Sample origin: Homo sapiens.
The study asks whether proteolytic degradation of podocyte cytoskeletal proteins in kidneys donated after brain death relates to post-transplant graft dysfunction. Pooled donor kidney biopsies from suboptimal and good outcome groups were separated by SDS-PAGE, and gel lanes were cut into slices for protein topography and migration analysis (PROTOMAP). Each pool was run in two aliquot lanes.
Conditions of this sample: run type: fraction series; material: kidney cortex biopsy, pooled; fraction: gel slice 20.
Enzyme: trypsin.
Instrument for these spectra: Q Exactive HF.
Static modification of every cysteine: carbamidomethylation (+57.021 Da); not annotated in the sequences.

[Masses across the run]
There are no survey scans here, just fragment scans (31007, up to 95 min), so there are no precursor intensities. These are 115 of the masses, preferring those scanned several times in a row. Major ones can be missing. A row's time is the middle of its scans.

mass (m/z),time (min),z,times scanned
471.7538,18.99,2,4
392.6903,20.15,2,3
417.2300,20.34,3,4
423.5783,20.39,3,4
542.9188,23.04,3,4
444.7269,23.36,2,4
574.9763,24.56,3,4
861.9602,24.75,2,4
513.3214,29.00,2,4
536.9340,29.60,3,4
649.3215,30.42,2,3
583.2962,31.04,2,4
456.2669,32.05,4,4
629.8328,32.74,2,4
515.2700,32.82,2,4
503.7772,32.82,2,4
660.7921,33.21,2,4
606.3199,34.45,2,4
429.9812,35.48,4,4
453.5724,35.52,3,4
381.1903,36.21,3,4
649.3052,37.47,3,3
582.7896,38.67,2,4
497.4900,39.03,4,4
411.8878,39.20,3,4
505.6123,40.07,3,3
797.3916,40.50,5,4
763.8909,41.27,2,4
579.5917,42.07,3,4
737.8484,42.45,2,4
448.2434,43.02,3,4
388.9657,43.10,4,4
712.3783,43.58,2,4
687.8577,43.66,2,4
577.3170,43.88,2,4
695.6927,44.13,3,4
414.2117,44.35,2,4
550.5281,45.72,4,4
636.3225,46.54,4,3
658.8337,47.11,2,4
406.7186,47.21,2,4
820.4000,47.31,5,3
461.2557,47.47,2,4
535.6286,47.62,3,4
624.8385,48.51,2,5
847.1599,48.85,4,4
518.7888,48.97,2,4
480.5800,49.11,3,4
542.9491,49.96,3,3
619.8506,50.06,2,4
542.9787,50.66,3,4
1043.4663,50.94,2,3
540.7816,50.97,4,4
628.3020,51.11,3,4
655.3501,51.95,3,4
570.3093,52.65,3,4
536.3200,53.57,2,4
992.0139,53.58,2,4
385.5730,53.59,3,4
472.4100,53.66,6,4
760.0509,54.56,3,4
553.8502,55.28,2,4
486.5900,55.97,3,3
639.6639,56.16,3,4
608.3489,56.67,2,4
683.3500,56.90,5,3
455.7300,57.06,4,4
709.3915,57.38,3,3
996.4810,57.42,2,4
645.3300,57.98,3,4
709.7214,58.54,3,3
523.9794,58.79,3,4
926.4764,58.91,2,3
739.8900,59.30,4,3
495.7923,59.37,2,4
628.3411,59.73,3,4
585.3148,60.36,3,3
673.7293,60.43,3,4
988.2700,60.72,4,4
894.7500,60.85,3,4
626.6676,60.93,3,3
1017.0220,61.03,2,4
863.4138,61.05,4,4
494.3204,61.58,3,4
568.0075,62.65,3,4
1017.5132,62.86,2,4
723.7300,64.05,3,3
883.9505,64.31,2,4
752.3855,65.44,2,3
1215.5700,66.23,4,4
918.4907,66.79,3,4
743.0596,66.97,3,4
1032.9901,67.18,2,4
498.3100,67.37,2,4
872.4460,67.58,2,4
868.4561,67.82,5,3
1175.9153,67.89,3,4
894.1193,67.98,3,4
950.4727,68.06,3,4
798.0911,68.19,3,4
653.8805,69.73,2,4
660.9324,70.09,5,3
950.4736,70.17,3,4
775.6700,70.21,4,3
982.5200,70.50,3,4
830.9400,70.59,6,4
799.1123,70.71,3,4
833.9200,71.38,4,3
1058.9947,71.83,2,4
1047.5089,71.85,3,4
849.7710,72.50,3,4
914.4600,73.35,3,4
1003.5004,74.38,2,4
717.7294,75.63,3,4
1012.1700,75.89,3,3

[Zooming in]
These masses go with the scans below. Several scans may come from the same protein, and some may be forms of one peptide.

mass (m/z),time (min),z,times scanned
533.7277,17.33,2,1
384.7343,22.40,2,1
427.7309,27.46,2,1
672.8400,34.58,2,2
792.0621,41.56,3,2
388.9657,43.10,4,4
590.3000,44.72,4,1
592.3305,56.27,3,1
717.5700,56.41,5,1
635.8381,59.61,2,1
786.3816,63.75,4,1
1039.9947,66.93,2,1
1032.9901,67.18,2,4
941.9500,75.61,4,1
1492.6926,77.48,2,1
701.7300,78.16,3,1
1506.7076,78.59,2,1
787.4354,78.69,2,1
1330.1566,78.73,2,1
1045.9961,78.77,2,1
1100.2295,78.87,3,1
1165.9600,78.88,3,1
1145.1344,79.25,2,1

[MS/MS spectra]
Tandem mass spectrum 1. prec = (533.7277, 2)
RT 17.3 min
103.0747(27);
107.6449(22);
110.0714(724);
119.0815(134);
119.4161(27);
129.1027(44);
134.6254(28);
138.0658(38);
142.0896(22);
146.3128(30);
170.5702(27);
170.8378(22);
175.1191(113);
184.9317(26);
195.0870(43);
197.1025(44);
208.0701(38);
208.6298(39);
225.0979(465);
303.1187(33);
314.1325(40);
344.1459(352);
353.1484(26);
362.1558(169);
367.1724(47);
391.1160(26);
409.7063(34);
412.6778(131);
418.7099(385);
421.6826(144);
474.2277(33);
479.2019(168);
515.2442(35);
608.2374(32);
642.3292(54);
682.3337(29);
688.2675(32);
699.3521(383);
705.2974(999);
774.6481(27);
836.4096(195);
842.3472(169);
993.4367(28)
Hits:
#1 SHHPESGCR [0.99]
Source protein: Ceramide-1-phosphate transfer protein (CPTP, Q5TA50)
Matched peaks:
110.0714  immonium H
175.1191  y1
197.1025  a2
225.0979  b2
314.1325  int PES
344.1459  b3-H2O
353.1484  y6^2
362.1558  b3
412.6778  y7-H2O^2
421.6826  y7^2
479.2019  y4
608.2374  y5
688.2675  y6-NH3
705.2974  y6
842.3472  y7

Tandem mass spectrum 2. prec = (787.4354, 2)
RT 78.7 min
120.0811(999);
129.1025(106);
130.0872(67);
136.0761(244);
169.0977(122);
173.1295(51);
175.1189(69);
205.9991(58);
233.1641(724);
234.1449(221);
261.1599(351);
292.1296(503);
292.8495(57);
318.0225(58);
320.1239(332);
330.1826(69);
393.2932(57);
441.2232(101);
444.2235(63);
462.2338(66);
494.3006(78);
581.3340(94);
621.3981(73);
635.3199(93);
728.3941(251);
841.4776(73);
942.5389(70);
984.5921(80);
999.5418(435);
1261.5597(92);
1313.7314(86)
Hits:
#1 FLNSLGTIFSFISK [0.99]
Source protein: Ceramide-1-phosphate transfer protein (CPTP, Q5TA50)
Matched peaks:
120.0811  immonium F
129.1025  y1-H2O
130.0872  y1-NH3
233.1641  a2
234.1449  y2
261.1599  b2
444.2235  b4-H2O
462.2338  b4
494.3006  y4
581.3340  y5
728.3941  y6
841.4776  y7
942.5389  y8
999.5418  y9
1313.7314  y12

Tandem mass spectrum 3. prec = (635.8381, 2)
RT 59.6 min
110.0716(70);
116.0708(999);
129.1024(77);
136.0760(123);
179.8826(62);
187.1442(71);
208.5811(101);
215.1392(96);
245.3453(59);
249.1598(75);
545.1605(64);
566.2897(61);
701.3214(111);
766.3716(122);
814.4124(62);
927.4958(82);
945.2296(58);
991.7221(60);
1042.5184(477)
Hits:
#1 LYAEHSLLDLP [0.99]
Source protein: Ceramide-1-phosphate transfer protein (CPTP, Q5TA50)
Matched peaks:
110.0716  immonium H
116.0708  y1
136.0760  immonium Y
249.1598  a2
701.3214  b6
814.4124  b7
927.4958  b8
1042.5184  b9

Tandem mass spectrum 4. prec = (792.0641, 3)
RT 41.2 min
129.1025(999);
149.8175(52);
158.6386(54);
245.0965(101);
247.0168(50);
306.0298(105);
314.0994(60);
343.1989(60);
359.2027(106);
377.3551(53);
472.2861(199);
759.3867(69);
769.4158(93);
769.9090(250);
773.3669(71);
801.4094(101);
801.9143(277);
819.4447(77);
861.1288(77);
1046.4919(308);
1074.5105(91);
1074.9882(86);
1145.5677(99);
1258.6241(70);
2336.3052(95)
Hits:
#1 VKDSEDVPM(+15.99)VLVGNKCDLPSR [0.90]
Source protein: GTPase KRas (KRAS, P01116)
Matched peaks:
343.1989  b3
359.2027  y3
472.2861  y4
773.3669  b7
801.4094  y14^2
1046.4919  y9
1145.5677  y10

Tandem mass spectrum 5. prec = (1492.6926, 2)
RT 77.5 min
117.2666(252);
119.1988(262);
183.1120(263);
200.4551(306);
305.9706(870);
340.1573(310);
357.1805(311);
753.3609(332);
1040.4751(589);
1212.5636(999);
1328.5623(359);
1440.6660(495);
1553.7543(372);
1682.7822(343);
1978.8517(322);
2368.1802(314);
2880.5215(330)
Hits:
#1 QVEVDAQQCMLEILDTAGTEQFTAMR [0.90]
Source protein: Ras-related protein Rap-1b (RAP1B, P61224) (or a close relative)
Matched peaks:
357.1805  b3
753.3609  y6
1040.4751  y9
1212.5636  y11
1440.6660  y13
1553.7543  y14
1682.7822  y15

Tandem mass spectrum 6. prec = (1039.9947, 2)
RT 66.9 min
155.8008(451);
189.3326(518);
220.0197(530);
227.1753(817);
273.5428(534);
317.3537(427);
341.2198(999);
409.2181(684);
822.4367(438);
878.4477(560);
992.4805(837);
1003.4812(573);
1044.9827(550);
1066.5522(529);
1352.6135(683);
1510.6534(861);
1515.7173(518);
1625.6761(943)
Hits: unassigned

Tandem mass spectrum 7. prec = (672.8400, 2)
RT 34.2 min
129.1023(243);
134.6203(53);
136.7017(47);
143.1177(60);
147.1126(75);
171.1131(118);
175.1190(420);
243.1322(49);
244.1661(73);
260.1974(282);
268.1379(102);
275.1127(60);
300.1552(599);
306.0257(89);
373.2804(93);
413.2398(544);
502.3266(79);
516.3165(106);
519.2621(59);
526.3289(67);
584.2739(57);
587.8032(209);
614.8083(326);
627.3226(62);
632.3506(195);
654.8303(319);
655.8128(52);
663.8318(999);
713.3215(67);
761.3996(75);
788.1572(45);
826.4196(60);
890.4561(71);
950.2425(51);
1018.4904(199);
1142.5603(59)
Hits:
#1 (+42.01)-QRQEELCLAR [0.90]
Source protein: Retinol-binding protein 4 (RBP4, P02753)
Matched peaks:
175.1190  y1
519.2621  y4
584.2739  b4
587.8032  y9^2
632.3506  y5
663.8318  parent-H2O^2
713.3215  b5
761.3996  y6
826.4196  b6
890.4561  y7
1018.4904  y8

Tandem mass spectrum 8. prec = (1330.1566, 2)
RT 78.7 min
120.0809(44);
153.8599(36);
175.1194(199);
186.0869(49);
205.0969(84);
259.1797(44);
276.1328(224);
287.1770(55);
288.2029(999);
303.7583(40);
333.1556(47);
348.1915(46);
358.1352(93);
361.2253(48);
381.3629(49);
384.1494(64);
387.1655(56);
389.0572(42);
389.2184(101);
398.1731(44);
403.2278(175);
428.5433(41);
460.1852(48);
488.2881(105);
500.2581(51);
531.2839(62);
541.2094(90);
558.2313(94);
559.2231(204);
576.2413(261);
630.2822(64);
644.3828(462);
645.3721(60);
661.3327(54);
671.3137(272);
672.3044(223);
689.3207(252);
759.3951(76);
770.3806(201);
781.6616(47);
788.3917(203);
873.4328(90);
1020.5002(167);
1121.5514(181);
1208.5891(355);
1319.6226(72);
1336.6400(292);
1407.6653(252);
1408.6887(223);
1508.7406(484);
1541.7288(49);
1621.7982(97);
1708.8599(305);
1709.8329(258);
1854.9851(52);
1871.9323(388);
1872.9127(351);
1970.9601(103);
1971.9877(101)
Hits:
#1 N(+0.98)GQGFALVYSITAQSTFNDLQDLR [0.98]
Source protein: Ras-related protein Rap-1b (RAP1B, P61224) (or a close relative)
Matched peaks:
120.0809  immonium F
175.1194  y1
186.0869  int GQ
205.0969  int GF
276.1328  int GFA
288.2029  y2
333.1556  int QGF
358.1352  b4
389.2184  int GFAL
403.2278  y3
531.2839  y4
558.2313  b6-H2O
559.2231  b6-NH3
576.2413  b6
644.3828  y5
671.3137  b7-H2O
672.3044  b7-NH3
689.3207  b7
759.3951  y6
770.3806  b8-H2O
788.3917  b8
873.4328  y7
1020.5002  y8
1121.5514  y9
1208.5891  y10
1319.6226  y11-NH3
1336.6400  y11
1407.6653  y12
1508.7406  y13
1621.7982  y14
1708.8599  y15
1871.9323  y16
1970.9601  y17

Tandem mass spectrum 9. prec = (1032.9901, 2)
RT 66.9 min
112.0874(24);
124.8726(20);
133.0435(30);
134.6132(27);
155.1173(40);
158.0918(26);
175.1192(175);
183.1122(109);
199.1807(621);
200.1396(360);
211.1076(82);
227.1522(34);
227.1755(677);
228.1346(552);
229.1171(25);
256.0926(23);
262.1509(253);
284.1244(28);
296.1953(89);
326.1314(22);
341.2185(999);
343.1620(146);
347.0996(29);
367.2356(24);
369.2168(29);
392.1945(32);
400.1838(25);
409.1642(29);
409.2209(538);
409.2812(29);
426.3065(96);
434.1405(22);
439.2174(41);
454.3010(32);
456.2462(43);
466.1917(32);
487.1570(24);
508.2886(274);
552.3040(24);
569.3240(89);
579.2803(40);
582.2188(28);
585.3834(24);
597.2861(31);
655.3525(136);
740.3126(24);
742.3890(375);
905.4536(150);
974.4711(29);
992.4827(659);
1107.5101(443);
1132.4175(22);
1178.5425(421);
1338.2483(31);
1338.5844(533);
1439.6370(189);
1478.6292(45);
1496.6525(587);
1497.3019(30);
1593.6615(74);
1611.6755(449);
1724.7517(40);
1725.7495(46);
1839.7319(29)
Hits:
#1 LLNLDGTCADSYSFVFSR [0.99]
Source protein: Retinol-binding protein 4 (RBP4, P02753)
Matched peaks:
112.0874  immonium R-NH3
133.0435  immonium C(cam)
158.0918  y1-NH3
175.1192  y1
199.1807  a2
200.1396  int LN-CO
227.1755  b2
228.1346  int LN
229.1171  int LD
262.1509  y2
341.2185  b3
343.1620  int NLD
347.0996  int CAD
392.1945  y3-NH3
400.1838  int NLDG
409.2209  y3
426.3065  a4
454.3010  b4
456.2462  int LNLD
508.2886  y4
552.3040  b5-NH3
569.3240  b5
655.3525  y5
740.3126  y13-NH3^2
742.3890  y6
905.4536  y7
974.4711  y8-H2O
992.4827  y8
1107.5101  y9
1178.5425  y10
1338.5844  y11
1439.6370  y12
1478.6292  y13-H2O
1496.6525  y13
1593.6615  y14-H2O
1611.6755  y14
1724.7517  y15
1725.7495  y15+i

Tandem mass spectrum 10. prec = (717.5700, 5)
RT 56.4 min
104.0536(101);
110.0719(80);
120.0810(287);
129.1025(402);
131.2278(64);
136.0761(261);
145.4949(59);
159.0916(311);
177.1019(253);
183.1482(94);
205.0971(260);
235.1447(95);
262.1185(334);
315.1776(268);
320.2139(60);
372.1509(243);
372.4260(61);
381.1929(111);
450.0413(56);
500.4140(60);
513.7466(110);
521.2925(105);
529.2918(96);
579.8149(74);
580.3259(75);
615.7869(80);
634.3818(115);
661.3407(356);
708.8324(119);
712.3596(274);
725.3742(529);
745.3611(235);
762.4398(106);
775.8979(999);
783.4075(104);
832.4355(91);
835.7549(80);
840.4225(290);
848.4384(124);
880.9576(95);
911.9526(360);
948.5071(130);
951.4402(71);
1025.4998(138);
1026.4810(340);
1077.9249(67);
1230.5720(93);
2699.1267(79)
Hits:
#1 ESGLKYVAVMPPHIGDQPLTGAYTVTLDGRGPSR via the M+1 peak [0.85]
#2 other [0.15]
Source protein: Flavin reductase (NADPH) (BLVRB, P30043)
Matched peaks:
104.0536  immonium M
110.0719  immonium H
136.0761  immonium Y
315.1776  y6^2
529.2918  y10^2
579.8149  y11^2
661.3407  y12^2
725.3742  y14^2
775.8979  y15^2
832.4355  y16^2
835.7549  y24^3
840.4225  y8-NH3
848.4384  b8
880.9576  y17^2
911.9526  b17^2

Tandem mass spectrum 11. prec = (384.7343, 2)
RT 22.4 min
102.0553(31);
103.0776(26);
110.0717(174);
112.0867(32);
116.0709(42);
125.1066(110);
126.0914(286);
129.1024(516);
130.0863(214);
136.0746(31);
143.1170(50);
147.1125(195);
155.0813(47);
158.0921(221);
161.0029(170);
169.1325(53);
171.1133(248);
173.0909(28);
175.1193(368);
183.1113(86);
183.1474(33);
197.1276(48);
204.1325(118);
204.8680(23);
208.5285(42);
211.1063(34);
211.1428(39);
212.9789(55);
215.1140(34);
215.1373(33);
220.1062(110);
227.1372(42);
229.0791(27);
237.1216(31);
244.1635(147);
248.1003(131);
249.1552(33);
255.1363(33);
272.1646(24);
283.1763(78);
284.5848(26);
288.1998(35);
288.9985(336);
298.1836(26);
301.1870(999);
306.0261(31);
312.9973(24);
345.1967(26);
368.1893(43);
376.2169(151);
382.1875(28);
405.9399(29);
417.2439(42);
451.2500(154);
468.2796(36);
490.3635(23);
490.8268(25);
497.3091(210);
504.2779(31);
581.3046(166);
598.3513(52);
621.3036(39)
Hits:
#1 (+42.01)-KTPVPGK [0.90]
Source protein: Ras-related protein Rap-1b (RAP1B, P61224) (or a close relative)
Matched peaks:
129.1024  y1-H2O
130.0863  y1-NH3
143.1170  a1
147.1125  y1
155.0813  int PG
169.1325  int PV-CO
171.1133  b1
197.1276  int PV
204.1325  y2
244.1635  a2
249.1552  y5^2
255.1363  b2-NH3
272.1646  b2
283.1763  b5^2
301.1870  y3
376.2169  parent-NH3^2
451.2500  b4-NH3
468.2796  b4
497.3091  y5
598.3513  y6

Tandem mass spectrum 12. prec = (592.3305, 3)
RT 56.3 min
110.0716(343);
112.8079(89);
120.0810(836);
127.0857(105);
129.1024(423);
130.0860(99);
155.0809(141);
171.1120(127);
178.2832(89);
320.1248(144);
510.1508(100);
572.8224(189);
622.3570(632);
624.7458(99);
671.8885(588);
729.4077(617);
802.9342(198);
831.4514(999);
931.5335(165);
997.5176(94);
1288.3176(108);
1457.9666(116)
Hits:
#1 IGFDVVTLSGTRGPLSR [0.90]
Source protein: Cancer-related nucleoside-triphosphatase (NTPCR, Q9BSD7)
Matched peaks:
120.0810  immonium F
127.0857  int GP-CO
155.0809  int GP
171.1120  b2
320.1248  int GFD
572.8224  y11^2
622.3570  y12^2
671.8885  y13^2
729.4077  y14^2
802.9342  y15^2
831.4514  y16^2

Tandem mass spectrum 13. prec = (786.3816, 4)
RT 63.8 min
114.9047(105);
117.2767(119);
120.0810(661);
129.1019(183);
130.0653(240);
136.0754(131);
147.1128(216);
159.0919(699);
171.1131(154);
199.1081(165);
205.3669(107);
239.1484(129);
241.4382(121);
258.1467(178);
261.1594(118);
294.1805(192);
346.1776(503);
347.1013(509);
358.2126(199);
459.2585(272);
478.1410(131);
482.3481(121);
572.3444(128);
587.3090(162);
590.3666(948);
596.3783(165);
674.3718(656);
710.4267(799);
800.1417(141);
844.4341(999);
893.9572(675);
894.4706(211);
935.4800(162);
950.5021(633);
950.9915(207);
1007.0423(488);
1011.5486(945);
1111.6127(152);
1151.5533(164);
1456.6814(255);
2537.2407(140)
Hits:
#1 VRLLNNWDVCADMVGTFTDTEDPAKFK [0.90]
Source protein: Retinol-binding protein 4 (RBP4, P02753)
Matched peaks:
120.0810  b2-NH3^2
129.1019  y1-H2O
147.1128  y1
159.0919  immonium W
239.1484  b2-NH3
294.1805  y2
347.1013  int CAD
478.1410  int CADM
482.3481  b4
590.3666  y5
596.3783  b5
710.4267  b6
935.4800  y8
1011.5486  b8
1151.5533  y10
1456.6814  b12
Another precursor seems to contribute: TPFLLVGTQIDLRDDPSTIEK, charge 3, m/z 786.76; its peaks: b2 199.1081, b3 346.1776, b4 459.2585, b5 572.3444, y6 674.3718

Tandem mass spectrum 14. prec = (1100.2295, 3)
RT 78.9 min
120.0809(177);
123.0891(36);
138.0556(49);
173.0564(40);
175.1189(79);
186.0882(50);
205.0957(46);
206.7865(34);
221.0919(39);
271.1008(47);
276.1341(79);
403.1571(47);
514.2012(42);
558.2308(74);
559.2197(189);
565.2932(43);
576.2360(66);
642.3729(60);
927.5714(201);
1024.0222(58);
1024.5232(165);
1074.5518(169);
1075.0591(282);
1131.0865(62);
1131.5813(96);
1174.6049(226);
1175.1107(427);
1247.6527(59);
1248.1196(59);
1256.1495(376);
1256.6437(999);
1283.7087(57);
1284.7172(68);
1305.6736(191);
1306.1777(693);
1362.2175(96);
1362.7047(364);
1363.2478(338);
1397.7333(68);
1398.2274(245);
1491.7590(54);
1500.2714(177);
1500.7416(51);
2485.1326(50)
Hits:
#1 N(+0.98)GQGFALVYSITAQSTFNDLQDLREQILR [0.40]
#2 NGQGFALVYSITAQSTFN(+0.98)DLQDLREQILR [0.25]
#3 NGQGFALVYSITAQ(+0.98)STFNDLQDLREQILR [0.05]
#4 other [0.30]
Localization is not certain.
Source protein: Ras-related protein Rap-1b (RAP1B, P61224) (or a close relative), if the peptide is right
Matched peaks under the best match:
120.0809  immonium F
173.0564  b2
175.1189  y1
276.1341  int GFA
558.2308  b6-H2O
559.2197  b6-NH3
576.2360  b6
642.3729  y10^2
927.5714  y7
1024.0222  y17^2
1074.5518  y18^2
1075.0591  y18^2+i
1131.0865  y19^2
1131.5813  y19^2+i
1174.6049  y20^2
1175.1107  y20^2+i
1247.6527  y21-NH3^2
1256.1495  y21^2
1256.6437  y21^2+i
1305.6736  y22^2
1362.2175  y23^2
1397.7333  y24^2

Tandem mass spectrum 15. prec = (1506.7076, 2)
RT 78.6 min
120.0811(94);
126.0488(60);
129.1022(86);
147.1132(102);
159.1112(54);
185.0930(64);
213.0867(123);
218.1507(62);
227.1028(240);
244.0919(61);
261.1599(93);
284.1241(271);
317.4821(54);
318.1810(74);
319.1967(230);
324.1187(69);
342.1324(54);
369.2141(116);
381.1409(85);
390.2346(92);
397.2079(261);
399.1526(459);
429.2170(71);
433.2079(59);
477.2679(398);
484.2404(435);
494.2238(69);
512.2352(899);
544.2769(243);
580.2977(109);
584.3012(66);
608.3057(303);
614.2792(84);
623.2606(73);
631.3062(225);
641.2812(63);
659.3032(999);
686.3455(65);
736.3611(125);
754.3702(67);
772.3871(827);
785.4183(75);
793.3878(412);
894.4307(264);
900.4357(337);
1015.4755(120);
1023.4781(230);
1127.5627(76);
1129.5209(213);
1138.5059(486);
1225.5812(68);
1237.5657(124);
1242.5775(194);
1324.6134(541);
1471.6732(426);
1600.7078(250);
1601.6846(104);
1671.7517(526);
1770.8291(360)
Hits:
#1 DPEGLFLQDNIVAEFSVDETGQMSATAK [0.99]
Source protein: Retinol-binding protein 4 (RBP4, P02753)
Matched peaks:
120.0811  immonium F
129.1022  y1-H2O
147.1132  y1
185.0930  a2
213.0867  b2
218.1507  y2
227.1028  int PE
244.0919  int QD
261.1599  int LF
284.1241  int PEG
318.1810  int GLF
319.1967  y3
324.1187  b3-H2O
342.1324  b3
381.1409  b4-H2O
390.2346  y4
397.2079  int PEGL
399.1526  b4
477.2679  y5
484.2404  a5
494.2238  b5-H2O
512.2352  b5
544.2769  int PEGLF
608.3057  y6
631.3062  a6
659.3032  b6
736.3611  y7
754.3702  b7-H2O
772.3871  b7
793.3878  y8
894.4307  y9
900.4357  b8
1015.4755  b9
1023.4781  y10
1129.5209  b10
1138.5059  y11
1225.5812  b11-NH3
1237.5657  y12
1324.6134  y13
1471.6732  y14
1600.7078  y15
1671.7517  y16
1770.8291  y17

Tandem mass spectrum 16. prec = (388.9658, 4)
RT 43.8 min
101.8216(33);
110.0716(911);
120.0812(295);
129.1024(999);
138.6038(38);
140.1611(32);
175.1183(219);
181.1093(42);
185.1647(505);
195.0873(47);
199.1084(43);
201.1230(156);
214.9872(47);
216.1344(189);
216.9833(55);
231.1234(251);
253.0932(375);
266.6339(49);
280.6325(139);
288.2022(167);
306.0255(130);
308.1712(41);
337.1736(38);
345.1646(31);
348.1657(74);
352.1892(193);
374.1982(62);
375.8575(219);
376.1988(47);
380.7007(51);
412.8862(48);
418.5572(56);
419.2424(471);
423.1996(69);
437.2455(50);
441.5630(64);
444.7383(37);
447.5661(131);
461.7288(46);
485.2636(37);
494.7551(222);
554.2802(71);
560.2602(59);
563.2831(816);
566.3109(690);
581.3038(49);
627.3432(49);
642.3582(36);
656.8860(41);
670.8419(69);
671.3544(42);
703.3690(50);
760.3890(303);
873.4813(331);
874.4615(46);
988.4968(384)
Hits:
#1 VISKHDLGHFMLR [0.99]
Source protein: Flavin reductase (NADPH) (BLVRB, P30043)
Matched peaks:
110.0716  immonium H
120.0812  immonium F
175.1183  y1
185.1647  a2
195.0873  int GH
201.1230  int IS
216.1344  int SK
253.0932  int HD
288.2022  y2
308.1712  int LGH
352.1892  y5^2
375.8575  y9^3
380.7007  y6^2
418.5572  y10^3
419.2424  y3
423.1996  int HDLG
437.2455  y7^2
447.5661  y11^3
485.2636  y12^3
494.7551  y8^2
554.2802  y9-H2O^2
563.2831  y9^2
566.3109  y4
670.8419  y11^2
703.3690  y5
760.3890  y6
873.4813  y7
988.4968  y8

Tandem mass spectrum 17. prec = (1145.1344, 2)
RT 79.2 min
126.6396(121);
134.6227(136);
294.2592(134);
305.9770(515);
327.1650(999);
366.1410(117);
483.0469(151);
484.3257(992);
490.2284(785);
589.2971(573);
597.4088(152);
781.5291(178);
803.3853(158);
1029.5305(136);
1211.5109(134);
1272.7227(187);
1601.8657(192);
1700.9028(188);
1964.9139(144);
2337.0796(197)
Hits:
#1 (+42.01)-VGQYVVDLTSFEQLALPVLR [0.40]
#2 other [0.60]
Source protein: Cancer-related nucleoside-triphosphatase (NTPCR, Q9BSD7), if the peptide is right
Matched peaks:
327.1650  b3
484.3257  y4
490.2284  b4
589.2971  b5
597.4088  y5
781.5291  y7
803.3853  b7
1272.7227  y11
1601.8657  y14

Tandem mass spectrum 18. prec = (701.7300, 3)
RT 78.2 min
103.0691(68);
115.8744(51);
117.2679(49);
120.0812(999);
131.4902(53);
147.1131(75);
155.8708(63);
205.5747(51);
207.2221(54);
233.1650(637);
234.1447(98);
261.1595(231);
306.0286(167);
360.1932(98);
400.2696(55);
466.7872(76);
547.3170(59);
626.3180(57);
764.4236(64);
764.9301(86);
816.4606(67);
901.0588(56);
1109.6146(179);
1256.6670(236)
Hits:
#1 FLNSLGTIFSFISKDVVSK via the M+1 peak [0.85]
#2 other [0.15]
Source protein: Ceramide-1-phosphate transfer protein (CPTP, Q5TA50)
Matched peaks:
120.0812  immonium F
147.1131  y1
233.1650  a2
234.1447  y2
261.1595  b2
547.3170  y5
764.4236  y14^2
764.9301  y14^2+i
1109.6146  y10
1256.6670  y11

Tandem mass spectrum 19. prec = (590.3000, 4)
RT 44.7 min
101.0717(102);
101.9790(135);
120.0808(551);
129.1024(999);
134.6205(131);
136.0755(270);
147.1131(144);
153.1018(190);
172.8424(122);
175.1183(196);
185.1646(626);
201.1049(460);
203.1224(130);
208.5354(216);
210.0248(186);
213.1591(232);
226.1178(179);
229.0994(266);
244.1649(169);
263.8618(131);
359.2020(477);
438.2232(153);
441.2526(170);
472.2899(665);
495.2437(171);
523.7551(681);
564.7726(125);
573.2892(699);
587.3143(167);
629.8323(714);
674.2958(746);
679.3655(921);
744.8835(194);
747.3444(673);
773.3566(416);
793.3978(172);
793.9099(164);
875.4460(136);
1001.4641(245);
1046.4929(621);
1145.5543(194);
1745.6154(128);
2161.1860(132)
Relative to scan 4, this peptide measures about 16.00 Da lighter. Recurring here: scan 4's b7, y3, y4, y9 and y10.
Hits:
#1 VKDSEDVPMVLVGNKCDLPSR [0.98]
Source protein: GTPase KRas (KRAS, P01116)
Matched peaks:
175.1183  y1
185.1646  int VL-CO
201.1049  int PM-CO
213.1591  int VL
229.0994  int PM
359.2020  y3
438.2232  y7^2
441.2526  int PMVL
472.2899  y4
495.2437  y8^2
523.7551  y9^2
564.7726  y10-NH3^2
573.2892  y10^2
587.3143  y5
629.8323  y11^2
674.2958  b6
679.3655  y12^2
744.8835  y13^2
747.3444  y6
773.3566  b7
875.4460  y7
1001.4641  b9
1046.4929  y9
1145.5543  y10

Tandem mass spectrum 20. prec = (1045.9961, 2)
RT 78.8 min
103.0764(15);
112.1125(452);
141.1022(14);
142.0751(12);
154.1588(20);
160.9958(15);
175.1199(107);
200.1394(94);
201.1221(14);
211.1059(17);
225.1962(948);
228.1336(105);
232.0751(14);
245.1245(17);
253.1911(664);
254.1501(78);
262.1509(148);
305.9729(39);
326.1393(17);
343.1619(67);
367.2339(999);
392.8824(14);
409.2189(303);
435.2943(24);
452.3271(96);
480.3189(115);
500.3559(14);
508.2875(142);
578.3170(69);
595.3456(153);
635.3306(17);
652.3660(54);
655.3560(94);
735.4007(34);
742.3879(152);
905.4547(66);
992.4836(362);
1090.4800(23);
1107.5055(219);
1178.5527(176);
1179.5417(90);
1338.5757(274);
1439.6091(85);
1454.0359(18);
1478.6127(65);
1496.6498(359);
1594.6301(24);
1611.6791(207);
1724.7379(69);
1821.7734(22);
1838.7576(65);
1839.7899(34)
Against scan 9, the neutral mass is about 26.01 Da heavier. The peaks in common include scan 9's y6, y7, y8, y9, y10, y11, y13 and y14. Moved by the same mass: scan 9's b2 to 253.1911, b3 to 367.2339, b4 to 480.3189, b5 to 595.3456.
Hits:
#1 (+26.02)-LLNLDGTCADSYSFVFSR [0.80]
#2 other [0.20]
Source protein: Retinol-binding protein 4 (RBP4, P02753), if the peptide is right
Matched peaks:
112.1125  a1
175.1199  y1
200.1394  int LN-CO
225.1962  a2
228.1336  int LN
232.0751  int CA
245.1245  y2-NH3
253.1911  b2
262.1509  y2
343.1619  int NLD
367.2339  b3
409.2189  y3
480.3189  b4
508.2875  y4
578.3170  b5-NH3
595.3456  b5
652.3660  b6
655.3560  y5
735.4007  b7-H2O
742.3879  y6
905.4547  y7
992.4836  y8
1090.4800  y9-NH3
1107.5055  y9
1178.5527  y10
1338.5757  y11
1496.6498  y13
1611.6791  y14
1821.7734  y16-NH3

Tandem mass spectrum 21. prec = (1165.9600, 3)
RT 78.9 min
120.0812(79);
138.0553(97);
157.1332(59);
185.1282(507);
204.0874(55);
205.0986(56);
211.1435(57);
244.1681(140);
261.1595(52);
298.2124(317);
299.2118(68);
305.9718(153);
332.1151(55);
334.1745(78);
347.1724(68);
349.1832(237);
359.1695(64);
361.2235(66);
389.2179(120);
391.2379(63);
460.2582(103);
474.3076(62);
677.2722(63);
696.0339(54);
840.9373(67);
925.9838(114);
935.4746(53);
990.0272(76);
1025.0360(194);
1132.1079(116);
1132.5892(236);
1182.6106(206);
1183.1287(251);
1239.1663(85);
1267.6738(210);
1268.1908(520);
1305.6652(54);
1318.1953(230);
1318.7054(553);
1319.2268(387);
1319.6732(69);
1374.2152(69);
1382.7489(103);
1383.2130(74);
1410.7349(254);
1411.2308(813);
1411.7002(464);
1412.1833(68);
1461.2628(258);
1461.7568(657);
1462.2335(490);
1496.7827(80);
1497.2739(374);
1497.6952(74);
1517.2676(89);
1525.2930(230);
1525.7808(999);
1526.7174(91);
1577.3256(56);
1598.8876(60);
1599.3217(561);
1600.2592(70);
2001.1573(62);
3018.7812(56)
Hits:
#1 IAIFGATGQ(+0.98)TGLTTLAQAVQAGYEVTVLVRDSSR via the M+1 peak [0.85]
#2 IAIFGATGQTGLTTLAQAVQAGYEVTVLVRDSSR via the M+2 peak [0.05]
Deamidation and a 13C precursor both add about 1 Da.
Source protein: Flavin reductase (NADPH) (BLVRB, P30043)
Matched peaks under the best match:
120.0812  immonium F
157.1332  a2
185.1282  b2
261.1595  int IF
298.2124  b3
349.1832  y3
389.2179  int AIFG
1025.0360  y19^2
1132.1079  y21^2
1182.6106  y22^2
1239.1663  y23^2
1267.6738  y24^2
1318.1953  y25^2
1318.7054  y25^2+i
1374.2152  y26-NH3^2
1411.2308  y27^2
1461.7568  y28^2
1497.2739  y29^2
1517.2676  y30-NH3^2
1525.7808  y30^2
1599.3217  y31^2

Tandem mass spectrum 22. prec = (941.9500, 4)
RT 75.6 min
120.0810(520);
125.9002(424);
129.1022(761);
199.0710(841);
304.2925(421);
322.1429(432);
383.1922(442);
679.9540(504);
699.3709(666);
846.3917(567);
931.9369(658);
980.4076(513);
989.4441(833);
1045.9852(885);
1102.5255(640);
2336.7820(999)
Hits:
#1 KQVEVDAQQCMLEILDTAGTEQFTAMRDLYMK via the M+2 peak [0.40]
#2 KQVEVDAQQ(+0.98)CMLEILDTAGTEQFTAMRDLYMK via the M+1 peak [0.10]
#3 KQVEVDAQ(+0.98)QCMLEILDTAGTEQFTAMRDLYMK via the M+1 peak [0.10]
#4 other [0.40]
Deamidation and a 13C precursor both add about 1 Da.
Source protein: Ras-related protein Rap-1b (RAP1B, P61224), if the peptide is right
Matched peaks under the best match:
120.0810  immonium F
129.1022  y1-H2O
931.9369  y16^2
989.4441  y17^2
1045.9852  y18^2
1102.5255  y19^2

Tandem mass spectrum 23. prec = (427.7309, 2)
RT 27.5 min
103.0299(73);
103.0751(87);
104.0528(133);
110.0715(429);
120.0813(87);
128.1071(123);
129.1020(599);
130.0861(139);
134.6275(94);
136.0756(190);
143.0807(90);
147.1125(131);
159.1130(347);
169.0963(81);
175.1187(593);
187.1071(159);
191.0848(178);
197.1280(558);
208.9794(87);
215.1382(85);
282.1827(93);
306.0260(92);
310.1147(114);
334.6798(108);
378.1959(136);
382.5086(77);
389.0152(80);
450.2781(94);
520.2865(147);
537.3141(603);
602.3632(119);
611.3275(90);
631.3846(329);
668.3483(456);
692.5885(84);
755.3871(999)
Hits:
#1 VSMSFKR [0.98]
Source protein: Lysosomal-associated transmembrane protein 4A (LAPTM4A, Q15012)
Matched peaks:
104.0528  immonium M
120.0813  immonium F
159.1130  a2
169.0963  b2-H2O
175.1187  y1
187.1071  b2
334.6798  y5^2
378.1959  y6^2
450.2781  y3
520.2865  y4-NH3
537.3141  y4
668.3483  y5
755.3871  y6

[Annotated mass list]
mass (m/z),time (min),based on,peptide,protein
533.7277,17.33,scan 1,SHHPESGCR,CPTP
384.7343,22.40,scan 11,(+42.01)-KTPVPGK,RAP1B (or a close relative)
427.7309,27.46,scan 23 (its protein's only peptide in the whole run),VSMSFKR,LAPTM4A (rests on one peptide)
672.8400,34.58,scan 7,(+42.01)-QRQEELCLAR,RBP4
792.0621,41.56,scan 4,VKDSEDVPM(+15.99)VLVGNKCDLPSR,KRAS
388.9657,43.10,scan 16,VISKHDLGHFMLR,BLVRB
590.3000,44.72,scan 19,VKDSEDVPMVLVGNKCDLPSR,KRAS
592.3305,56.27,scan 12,IGFDVVTLSGTRGPLSR,NTPCR
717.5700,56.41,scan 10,ESGLKYVAVMPPHIGDQPLTGAYTVTLDGRGPSR via the M+1 peak,BLVRB
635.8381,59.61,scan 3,LYAEHSLLDLP,CPTP
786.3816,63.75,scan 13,VRLLNNWDVCADMVGTFTDTEDPAKFK,RBP4
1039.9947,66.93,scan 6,unknown,-
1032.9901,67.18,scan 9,LLNLDGTCADSYSFVFSR,RBP4
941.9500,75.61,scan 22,KQVEVDAQQCMLEILDTAGTEQFTAMRDLYMK via the M+2 peak (only a guess),"RAP1B, if the peptide is right"
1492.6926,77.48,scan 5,QVEVDAQQCMLEILDTAGTEQFTAMR,RAP1B (or a close relative)
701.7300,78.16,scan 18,FLNSLGTIFSFISKDVVSK via the M+1 peak,CPTP
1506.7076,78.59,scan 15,DPEGLFLQDNIVAEFSVDETGQMSATAK,RBP4
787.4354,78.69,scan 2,FLNSLGTIFSFISK,CPTP
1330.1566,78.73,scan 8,N(+0.98)GQGFALVYSITAQSTFNDLQDLR,RAP1B (or a close relative)
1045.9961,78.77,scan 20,(+26.02)-LLNLDGTCADSYSFVFSR (uncertain),"RBP4, if the peptide is right"
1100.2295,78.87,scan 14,N(+0.98)GQGFALVYSITAQSTFNDLQDLREQILR (only a guess),"RAP1B (or a close relative), if the peptide is right"
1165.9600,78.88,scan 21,IAIFGATGQ(+0.98)TGLTTLAQAVQAGYEVTVLVRDSSR via the M+1 peak,BLVRB
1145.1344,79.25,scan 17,(+42.01)-VGQYVVDLTSFEQLALPVLR (only a guess),"NTPCR, if the peptide is right"

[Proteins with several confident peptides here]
- Scans 1, 2, 3 and 18: 4 peptides of Ceramide-1-phosphate transfer protein (CPTP, Q5TA50). These scans cover residues 42-60, 98-106 and 204-214 of its 214 residues.
- Scans 5, 8 and 11: 3 peptides of Ras-related protein Rap-1b (RAP1B, P61224). These scans cover residues 43-68, 74-97 and 168-174 of its 184 residues. Each could also come from a close relative. Scans 14 and 22 may belong here too.
- Scans 7, 9, 13 and 15: 4 peptides of Retinol-binding protein 4 (RBP4, P02753). These scans cover residues 49-76, 79-105, 140-157 and 172-181 of its 201 residues. Scan 20 may belong here too.
- Scans 10, 16 and 21: 3 peptides of Flavin reductase (NADPH) (BLVRB, P30043). These scans cover residues 6-39 and 141-187 of its 206 residues.